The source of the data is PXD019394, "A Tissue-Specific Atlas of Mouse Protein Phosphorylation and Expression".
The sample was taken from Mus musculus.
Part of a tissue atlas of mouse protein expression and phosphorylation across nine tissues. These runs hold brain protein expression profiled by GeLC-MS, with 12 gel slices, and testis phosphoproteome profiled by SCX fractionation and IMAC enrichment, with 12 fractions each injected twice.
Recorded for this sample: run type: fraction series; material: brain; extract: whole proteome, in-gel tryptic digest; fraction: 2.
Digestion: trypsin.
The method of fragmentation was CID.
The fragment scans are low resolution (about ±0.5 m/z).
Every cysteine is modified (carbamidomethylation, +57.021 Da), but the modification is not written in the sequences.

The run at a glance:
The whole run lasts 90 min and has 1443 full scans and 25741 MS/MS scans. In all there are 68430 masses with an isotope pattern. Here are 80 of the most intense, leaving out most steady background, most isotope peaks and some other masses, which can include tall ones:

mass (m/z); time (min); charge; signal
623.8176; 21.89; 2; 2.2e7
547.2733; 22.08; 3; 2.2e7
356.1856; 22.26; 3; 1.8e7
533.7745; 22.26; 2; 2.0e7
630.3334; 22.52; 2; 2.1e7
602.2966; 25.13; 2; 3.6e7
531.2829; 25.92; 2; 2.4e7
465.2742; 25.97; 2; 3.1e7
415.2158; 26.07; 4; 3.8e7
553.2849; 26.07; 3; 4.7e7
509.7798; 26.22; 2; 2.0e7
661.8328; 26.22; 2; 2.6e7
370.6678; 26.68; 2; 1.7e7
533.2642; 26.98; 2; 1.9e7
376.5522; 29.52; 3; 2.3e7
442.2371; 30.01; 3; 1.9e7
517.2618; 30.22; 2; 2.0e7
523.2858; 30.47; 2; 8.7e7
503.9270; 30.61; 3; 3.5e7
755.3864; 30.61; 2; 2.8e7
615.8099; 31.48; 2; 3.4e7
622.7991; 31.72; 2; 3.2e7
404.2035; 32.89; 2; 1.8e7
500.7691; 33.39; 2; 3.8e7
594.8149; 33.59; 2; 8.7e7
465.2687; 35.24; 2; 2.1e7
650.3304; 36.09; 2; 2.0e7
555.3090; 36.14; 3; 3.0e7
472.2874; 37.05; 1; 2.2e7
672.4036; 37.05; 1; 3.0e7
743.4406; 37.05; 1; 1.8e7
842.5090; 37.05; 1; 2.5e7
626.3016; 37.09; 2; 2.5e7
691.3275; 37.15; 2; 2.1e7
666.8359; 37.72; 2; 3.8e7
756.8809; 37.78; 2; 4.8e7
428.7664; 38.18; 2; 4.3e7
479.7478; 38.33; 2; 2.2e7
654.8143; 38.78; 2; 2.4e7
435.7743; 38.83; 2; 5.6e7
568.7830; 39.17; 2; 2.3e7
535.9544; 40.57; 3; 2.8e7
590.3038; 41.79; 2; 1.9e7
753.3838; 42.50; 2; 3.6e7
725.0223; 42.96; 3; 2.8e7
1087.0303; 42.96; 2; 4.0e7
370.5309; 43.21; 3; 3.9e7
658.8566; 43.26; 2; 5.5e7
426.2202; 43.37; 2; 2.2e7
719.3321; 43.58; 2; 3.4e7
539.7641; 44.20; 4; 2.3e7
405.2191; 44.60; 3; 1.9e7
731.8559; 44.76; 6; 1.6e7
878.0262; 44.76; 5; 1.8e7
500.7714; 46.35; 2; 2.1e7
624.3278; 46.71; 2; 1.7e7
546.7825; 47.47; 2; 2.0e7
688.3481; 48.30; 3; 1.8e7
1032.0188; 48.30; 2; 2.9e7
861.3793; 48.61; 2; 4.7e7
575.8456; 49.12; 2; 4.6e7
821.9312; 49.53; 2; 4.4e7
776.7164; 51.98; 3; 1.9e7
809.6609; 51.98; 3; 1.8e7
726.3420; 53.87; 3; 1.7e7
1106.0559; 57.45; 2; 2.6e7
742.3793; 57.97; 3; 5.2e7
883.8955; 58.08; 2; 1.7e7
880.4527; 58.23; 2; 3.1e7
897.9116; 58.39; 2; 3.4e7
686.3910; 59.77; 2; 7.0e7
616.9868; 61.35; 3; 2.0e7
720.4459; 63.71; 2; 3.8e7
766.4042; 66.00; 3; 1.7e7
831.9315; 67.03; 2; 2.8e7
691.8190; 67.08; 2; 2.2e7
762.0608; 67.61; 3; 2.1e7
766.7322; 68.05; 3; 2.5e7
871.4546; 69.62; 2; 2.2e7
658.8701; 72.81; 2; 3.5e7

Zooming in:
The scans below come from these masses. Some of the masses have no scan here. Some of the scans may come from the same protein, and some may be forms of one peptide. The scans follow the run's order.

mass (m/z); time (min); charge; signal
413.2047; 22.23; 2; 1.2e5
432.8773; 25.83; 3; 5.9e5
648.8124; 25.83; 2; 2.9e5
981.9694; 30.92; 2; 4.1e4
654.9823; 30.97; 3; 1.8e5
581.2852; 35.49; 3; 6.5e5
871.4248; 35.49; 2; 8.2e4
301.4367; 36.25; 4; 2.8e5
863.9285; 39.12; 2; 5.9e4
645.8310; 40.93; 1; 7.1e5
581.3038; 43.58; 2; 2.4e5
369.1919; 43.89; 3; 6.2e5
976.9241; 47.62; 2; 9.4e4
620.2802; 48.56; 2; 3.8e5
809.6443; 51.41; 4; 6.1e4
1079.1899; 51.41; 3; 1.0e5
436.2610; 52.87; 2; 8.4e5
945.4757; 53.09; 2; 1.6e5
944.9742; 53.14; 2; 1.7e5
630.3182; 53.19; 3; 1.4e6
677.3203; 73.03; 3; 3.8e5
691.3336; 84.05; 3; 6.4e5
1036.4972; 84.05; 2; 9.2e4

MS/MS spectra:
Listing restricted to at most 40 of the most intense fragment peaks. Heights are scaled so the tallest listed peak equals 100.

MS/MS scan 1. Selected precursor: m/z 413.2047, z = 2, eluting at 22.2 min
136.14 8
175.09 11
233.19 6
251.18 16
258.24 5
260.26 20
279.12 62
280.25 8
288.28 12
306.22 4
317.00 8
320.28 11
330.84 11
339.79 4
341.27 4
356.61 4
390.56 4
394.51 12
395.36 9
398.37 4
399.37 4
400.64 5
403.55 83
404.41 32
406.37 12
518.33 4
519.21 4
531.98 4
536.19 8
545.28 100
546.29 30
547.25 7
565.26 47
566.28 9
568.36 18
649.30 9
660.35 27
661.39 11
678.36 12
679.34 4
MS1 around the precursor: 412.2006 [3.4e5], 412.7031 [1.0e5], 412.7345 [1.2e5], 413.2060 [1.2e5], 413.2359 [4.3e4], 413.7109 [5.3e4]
Best candidate: DYDTALK
Conf.: probable, 95%
Ion assignments:
260.26  y2
279.12  b2
566.28  b5
679.34  b6
251.18  a2
136.14  imm(Y)

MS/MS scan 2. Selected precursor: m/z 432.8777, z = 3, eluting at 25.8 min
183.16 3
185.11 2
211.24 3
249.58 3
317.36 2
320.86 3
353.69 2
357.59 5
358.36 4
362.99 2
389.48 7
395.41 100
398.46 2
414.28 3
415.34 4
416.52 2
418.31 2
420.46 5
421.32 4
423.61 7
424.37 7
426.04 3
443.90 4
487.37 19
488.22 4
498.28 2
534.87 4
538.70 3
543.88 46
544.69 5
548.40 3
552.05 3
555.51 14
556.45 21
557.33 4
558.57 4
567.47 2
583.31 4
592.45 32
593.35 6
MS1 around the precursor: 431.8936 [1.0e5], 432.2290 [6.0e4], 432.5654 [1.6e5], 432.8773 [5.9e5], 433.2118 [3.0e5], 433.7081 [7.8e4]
Best candidate: LPLSGDSEGHER
Conf.: confident, 99%
Ion assignments:
498.28  y4
487.37  y9++
543.88  y10++
592.45  y11++
395.41  y11+++
211.24  b2
583.31  b6
183.16  a2

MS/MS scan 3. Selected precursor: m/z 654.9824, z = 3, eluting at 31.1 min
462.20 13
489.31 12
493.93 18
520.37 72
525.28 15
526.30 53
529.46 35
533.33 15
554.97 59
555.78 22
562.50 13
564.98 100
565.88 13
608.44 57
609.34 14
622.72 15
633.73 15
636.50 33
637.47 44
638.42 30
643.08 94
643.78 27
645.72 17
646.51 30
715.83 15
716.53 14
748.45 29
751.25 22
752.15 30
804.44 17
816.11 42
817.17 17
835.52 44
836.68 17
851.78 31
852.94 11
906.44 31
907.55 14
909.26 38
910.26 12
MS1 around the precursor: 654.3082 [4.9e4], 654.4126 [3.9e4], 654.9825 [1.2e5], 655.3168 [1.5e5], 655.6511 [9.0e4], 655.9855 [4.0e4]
Best candidate: HHPPMLVSSAASSQAEADK
Conf.: confident, 99%
Ion assignments:
462.20  y4
533.33  y5
748.45  y7
835.52  y8
906.44  y9
489.31  y10++
493.93  b9++
529.46  b10++
564.98  b11++
608.44  b12++
715.83  b14++
816.11  b16++
851.78  b17++
909.26  b18++
836.68  y8 isotope
907.55  y9 isotope

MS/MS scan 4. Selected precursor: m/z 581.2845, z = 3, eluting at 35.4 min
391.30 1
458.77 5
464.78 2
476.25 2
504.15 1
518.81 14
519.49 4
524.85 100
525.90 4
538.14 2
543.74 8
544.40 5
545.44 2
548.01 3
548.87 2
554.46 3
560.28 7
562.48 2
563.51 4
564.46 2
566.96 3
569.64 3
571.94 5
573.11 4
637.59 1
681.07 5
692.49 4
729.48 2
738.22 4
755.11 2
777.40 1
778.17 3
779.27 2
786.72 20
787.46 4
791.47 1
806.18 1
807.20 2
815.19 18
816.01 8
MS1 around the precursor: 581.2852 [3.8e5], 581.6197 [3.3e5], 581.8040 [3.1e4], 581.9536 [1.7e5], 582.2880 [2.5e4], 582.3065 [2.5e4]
Best candidate: LGPNSETDHVTPM(ox)ISK
Conf.: confident, 99%
Ion assignments:
692.49  y6
786.72  y14++
524.85  y14+++
815.19  y15++
543.74  y15+++
518.81  y14-H2O+++

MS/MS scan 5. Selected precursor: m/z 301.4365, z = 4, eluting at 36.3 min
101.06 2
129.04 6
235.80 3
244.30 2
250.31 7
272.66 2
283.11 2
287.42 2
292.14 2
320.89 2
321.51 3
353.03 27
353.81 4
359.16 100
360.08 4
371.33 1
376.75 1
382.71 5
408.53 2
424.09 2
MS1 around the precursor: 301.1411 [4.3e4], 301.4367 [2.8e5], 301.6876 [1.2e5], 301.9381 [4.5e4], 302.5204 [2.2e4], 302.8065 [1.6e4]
Best candidate: GALKEPIHIPK
Conf.: probable, 95%
Ion assignments:
359.16  y9+++
129.04  b2
250.31  b5++
101.06  a2

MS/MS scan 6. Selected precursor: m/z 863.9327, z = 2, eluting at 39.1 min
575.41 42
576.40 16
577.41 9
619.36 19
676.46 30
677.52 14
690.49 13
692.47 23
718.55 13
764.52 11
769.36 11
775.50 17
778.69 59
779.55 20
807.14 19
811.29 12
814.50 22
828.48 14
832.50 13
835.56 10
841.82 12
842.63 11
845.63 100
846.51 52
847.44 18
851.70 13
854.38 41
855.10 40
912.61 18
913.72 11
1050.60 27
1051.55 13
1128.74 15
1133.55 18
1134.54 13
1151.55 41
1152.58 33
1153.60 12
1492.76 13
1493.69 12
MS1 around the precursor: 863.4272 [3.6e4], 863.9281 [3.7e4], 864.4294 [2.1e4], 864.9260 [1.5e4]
Best candidate: LGPNSETDHVTPMISK with an M+1 precursor
Conf.: confident, 99%
Ion assignments:
575.41  y5
676.46  y6
775.50  y7
912.61  y8
1128.74  y10
778.69  y14++
807.14  y15++
814.50  b8
1050.60  b10
1151.55  b11
690.49  b13++
1492.76  b14
1133.55  b11-H2O
854.38  precursor-H2O++
576.40  y5 isotope
677.52  y6 isotope
913.72  y8 isotope
1051.55  b10 isotope
1152.58  b11 isotope
1493.69  b14 isotope

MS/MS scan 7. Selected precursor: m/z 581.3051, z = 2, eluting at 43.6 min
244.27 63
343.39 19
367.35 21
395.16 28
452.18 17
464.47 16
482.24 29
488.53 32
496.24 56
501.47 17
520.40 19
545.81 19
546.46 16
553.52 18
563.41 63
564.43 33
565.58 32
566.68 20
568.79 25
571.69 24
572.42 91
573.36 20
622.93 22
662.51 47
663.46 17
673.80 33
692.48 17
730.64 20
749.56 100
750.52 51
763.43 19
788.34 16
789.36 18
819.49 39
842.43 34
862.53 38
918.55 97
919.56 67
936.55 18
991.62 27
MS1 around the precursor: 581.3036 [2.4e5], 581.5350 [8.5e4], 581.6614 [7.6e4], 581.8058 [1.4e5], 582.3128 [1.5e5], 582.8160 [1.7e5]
Best candidate: AVEVM(ox)CIVPK
Conf.: confident, 99%
Ion assignments:
244.27  y2
343.39  y3
763.43  y6
862.53  y7
991.62  y8
496.24  y8++
545.81  y9++
819.49  b7
918.55  b8
572.42  precursor-H2O++
919.56  b8 isotope

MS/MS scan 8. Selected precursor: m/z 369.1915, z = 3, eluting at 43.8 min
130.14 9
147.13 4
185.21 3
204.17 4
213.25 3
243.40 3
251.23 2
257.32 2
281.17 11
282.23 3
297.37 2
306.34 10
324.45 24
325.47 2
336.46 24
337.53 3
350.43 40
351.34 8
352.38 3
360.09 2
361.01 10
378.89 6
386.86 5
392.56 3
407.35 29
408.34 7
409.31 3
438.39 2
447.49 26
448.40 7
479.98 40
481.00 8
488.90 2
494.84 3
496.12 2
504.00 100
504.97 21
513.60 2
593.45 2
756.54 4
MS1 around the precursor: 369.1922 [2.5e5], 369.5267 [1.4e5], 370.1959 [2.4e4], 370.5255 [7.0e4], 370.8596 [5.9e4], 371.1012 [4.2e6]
Best candidate: VLHYWTMR
Conf.: confident, 99%
Ion assignments:
306.34  y2
407.35  y3
593.45  y4
297.37  y4++
756.54  y5
378.89  y5++
447.49  y6++
504.00  y7++
336.46  y7+++
213.25  b2
438.39  y6-H2O++
350.43  b5++ or b3
408.34  y3 isotope

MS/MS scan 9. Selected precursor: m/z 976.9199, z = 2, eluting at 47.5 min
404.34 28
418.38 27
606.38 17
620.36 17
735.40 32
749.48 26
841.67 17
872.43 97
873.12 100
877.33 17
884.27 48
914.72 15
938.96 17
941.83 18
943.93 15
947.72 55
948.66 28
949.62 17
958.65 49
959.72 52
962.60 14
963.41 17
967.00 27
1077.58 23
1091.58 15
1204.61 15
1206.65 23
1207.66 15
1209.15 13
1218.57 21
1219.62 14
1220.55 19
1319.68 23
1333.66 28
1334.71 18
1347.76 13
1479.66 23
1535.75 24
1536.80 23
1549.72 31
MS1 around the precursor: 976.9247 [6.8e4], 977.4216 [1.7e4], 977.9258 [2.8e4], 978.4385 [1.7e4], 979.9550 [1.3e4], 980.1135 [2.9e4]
Best candidate: VSCLCLEE(me)NVESDPCK
Conf.: unlikely, 30%
Not ruled out: VSCLCLE(me)ENVESDPCK (unlikely, 30%); VSCLCLEENVE(me)SDPCK (unlikely, 25%)
Ion assignments for the first candidate:
404.34  y3
606.38  y5
735.40  y6
1091.58  y9
1220.55  y10
1333.66  y11
884.27  y14++
620.36  b5
1218.57  b10
1347.76  b11
1549.72  b13
1319.68  a11
1219.62  b10 isotope
1334.71  y11 isotope

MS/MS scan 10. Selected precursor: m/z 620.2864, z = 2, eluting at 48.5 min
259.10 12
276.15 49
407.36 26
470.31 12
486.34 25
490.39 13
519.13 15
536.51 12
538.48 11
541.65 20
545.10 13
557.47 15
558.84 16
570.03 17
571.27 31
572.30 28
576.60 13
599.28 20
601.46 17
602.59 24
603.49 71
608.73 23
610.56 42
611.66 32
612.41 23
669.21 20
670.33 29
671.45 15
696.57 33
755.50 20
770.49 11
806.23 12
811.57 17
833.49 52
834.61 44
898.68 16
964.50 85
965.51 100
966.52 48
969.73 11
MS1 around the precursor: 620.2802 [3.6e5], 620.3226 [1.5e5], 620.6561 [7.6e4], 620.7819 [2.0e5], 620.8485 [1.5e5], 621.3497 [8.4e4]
Best candidate: FQMYVTYCK
Conf.: probable, 90%
Ion assignments:
470.31  y3
571.27  y4
670.33  y5
833.49  y6
964.50  y7
276.15  b2
407.36  b3
669.21  b5
770.49  b6
259.10  b2-NH3
671.45  y5 isotope

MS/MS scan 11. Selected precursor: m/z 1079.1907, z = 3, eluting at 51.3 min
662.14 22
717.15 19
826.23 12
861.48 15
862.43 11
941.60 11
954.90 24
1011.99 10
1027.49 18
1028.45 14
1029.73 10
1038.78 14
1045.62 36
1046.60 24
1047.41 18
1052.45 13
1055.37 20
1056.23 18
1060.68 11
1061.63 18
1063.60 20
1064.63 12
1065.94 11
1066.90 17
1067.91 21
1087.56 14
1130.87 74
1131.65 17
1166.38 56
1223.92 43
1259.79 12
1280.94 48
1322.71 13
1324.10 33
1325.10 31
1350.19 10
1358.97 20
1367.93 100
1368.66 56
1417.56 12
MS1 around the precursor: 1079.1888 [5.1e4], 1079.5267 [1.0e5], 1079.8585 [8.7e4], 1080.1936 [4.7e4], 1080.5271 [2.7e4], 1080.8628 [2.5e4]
Best candidate: DSLSVSSNDASPPASVASLQPHM(ox)IGAQSSPGPK
Conf.: probable, 90%
Ion assignments:
941.60  y10
1322.71  y13
826.23  y16++
861.48  y17++
954.90  y19++
1038.78  y21++
1130.87  y23++
1166.38  y24++
1223.92  y25++
1280.94  y26++
1324.10  y27++
1367.93  y28++
1417.56  y29++
1011.99  y31+++
1063.60  b11
1029.73  y21-H2O++
1259.79  b26-H2O++
1064.63  b11 isotope

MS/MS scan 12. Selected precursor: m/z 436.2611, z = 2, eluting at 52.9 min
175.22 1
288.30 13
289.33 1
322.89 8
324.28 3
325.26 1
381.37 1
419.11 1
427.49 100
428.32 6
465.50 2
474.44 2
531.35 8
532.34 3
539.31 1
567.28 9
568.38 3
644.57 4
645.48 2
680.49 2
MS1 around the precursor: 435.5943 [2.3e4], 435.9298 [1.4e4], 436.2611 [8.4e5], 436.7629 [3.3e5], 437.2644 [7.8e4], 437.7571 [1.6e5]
Best candidate: QVLGWIR
Conf.: probable, 95%
Ion assignments:
175.22  y1
288.30  y2
531.35  y4
644.57  y5
322.89  y5++
324.28  b3-NH3
567.28  b5-NH3
427.49  precursor-H2O++
532.34  y4 isotope
568.38  b5-NH3 isotope
645.48  y5 isotope

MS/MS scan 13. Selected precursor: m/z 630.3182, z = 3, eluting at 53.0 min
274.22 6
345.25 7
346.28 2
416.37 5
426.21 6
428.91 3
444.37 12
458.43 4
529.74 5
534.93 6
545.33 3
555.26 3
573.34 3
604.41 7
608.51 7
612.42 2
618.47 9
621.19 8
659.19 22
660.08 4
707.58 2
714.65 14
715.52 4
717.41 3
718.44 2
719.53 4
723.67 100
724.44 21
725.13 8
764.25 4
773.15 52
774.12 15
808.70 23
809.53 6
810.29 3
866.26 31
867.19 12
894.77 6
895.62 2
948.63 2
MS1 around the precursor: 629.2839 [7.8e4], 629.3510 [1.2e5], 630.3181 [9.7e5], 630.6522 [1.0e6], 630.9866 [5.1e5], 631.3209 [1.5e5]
Best candidate: TGDAVETFVLHSSSPSVR
Conf.: confident, 99%
Ion assignments:
458.43  y4
719.53  y7
428.91  y8++
534.93  y10++
608.51  y11++
659.19  y12++
723.67  y13++
773.15  y14++
866.26  y16++
894.77  y17++
345.25  b4
444.37  b5
573.34  b6
714.65  y13-H2O++
426.21  b5-H2O
555.26  b6-H2O
808.70  y15++ or b16++

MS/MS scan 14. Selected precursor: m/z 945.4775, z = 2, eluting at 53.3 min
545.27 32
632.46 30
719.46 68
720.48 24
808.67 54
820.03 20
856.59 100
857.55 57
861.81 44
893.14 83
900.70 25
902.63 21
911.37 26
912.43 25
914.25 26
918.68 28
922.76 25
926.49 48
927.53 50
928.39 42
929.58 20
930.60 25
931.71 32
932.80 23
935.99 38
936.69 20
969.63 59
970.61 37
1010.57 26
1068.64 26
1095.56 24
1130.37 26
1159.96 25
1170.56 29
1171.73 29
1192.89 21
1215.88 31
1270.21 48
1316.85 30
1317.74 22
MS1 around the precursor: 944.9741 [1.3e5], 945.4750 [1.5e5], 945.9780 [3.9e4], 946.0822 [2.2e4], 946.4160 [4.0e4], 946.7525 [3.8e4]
Best candidate: TGDAVETFVLHSSSPSVR with an M+1 precursor
Conf.: confident, 99%
Ion assignments:
545.27  y5
632.46  y6
719.46  y7
856.59  y8
969.63  y9
1068.64  y10
1215.88  y11
1316.85  y12
1170.56  b11
902.63  b9-H2O
808.67  y15++ or b16++
935.99  precursor-H2O++
720.48  y7 isotope
857.55  y8 isotope
970.61  y9 isotope
1317.74  y12 isotope

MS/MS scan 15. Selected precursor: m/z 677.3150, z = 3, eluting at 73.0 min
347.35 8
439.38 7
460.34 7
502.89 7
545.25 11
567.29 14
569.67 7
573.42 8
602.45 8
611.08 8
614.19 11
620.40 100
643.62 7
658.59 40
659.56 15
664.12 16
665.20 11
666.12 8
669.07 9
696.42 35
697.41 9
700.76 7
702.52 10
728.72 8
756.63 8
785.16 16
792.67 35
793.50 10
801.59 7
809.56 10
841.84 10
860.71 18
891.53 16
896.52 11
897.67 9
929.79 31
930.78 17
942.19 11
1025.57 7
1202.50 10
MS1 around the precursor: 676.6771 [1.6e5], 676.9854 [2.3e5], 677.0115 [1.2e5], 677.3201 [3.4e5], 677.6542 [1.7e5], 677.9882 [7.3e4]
Best candidate: TSEQVCSVLESLEQEYK with an M+1 precursor
Conf.: probable, 85%
Ion assignments:
439.38  y3
567.29  y4
696.42  y5
809.56  y6
896.52  y7
1025.57  y8
792.67  y13++
545.25  b5
891.53  b8
502.89  b9++
860.71  b15++
942.19  b16++
658.59  b12-H2O++
697.41  y5 isotope

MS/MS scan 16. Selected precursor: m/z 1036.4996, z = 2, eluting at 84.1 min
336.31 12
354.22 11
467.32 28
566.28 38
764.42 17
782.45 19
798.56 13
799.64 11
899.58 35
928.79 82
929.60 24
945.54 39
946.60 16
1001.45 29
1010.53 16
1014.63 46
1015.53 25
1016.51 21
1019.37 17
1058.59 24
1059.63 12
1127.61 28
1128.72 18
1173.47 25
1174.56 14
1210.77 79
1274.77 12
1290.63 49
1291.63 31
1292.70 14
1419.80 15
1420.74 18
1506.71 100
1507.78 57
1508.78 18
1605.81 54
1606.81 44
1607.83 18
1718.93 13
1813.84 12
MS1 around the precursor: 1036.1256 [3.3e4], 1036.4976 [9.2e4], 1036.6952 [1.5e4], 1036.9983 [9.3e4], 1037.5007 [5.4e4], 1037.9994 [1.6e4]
Best candidate: SEHIVSEYIDTFFEDLK
Conf.: confident, 99%
Ion assignments:
798.56  y6
899.58  y7
1014.63  y8
1127.61  y9
1290.63  y10
1419.80  y11
1506.71  y12
1605.81  y13
1718.93  y14
928.79  y15++
354.22  b3
467.32  b4
566.28  b5
782.45  b7
945.54  b8
1058.59  b9
1173.47  b10
1274.77  b11
336.31  b3-H2O
764.42  b7-H2O
946.60  b8 isotope
1015.53  y8 isotope
1059.63  b9 isotope
1128.72  y9 isotope
1174.56  b10 isotope
1291.63  y10 isotope
1507.78  y12 isotope
1606.81  y13 isotope

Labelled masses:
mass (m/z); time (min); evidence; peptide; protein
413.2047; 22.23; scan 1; DYDTALK; Ttc28 (or a close relative)
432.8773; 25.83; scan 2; LPLSGDSEGHER; Trio
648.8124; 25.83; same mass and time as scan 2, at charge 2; LPLSGDSEGHER; Trio
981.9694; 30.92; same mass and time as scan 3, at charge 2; HHPPMLVSSAASSQAEADK; Trio
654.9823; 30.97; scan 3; HHPPMLVSSAASSQAEADK; Trio
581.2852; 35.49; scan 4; LGPNSETDHVTPM(ox)ISK; Trio
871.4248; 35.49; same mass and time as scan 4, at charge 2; LGPNSETDHVTPM(ox)ISK; Trio
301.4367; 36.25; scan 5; GALKEPIHIPK; Trio
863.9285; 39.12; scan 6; LGPNSETDHVTPMISK with an M+1 precursor; Trio
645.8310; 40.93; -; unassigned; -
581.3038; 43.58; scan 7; AVEVM(ox)CIVPK; Trio
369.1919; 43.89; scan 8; VLHYWTMR; Trio
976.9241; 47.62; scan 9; VSCLCLEE(me)NVESDPCK (site uncertain); Trio
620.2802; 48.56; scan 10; FQMYVTYCK; Trio (or a close relative)
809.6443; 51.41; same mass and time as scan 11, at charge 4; DSLSVSSNDASPPASVASLQPHM(ox)IGAQSSPGPK; Trio
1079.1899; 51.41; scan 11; DSLSVSSNDASPPASVASLQPHM(ox)IGAQSSPGPK; Trio
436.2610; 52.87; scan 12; QVLGWIR; Trio (or a close relative)
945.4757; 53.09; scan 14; TGDAVETFVLHSSSPSVR with an M+1 precursor; Trio
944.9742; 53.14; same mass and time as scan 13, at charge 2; TGDAVETFVLHSSSPSVR; Trio
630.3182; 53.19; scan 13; TGDAVETFVLHSSSPSVR; Trio
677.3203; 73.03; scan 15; TSEQVCSVLESLEQEYK with an M+1 precursor; Trio
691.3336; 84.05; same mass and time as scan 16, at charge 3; SEHIVSEYIDTFFEDLK; Trio
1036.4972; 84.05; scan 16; SEHIVSEYIDTFFEDLK; Trio

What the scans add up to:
- Scans 2, 3, 4, 5, 6, 7, 8, 9, 10, 11, 12, 13, 14, 15 and 16: 13 peptides of Triple functional domain protein (Trio, Q0KL02). These scans cover residues 918-924, 1019-1035, 1047-1062, 1123-1130, 1380-1388, 1599-1609, 1735-1767, 2068-2084, 2131-2140, 2220-2235, 2242-2259, 2348-2366 and 2396-2407 of its 3102 residues. 2 of the peptides could also come from a close relative.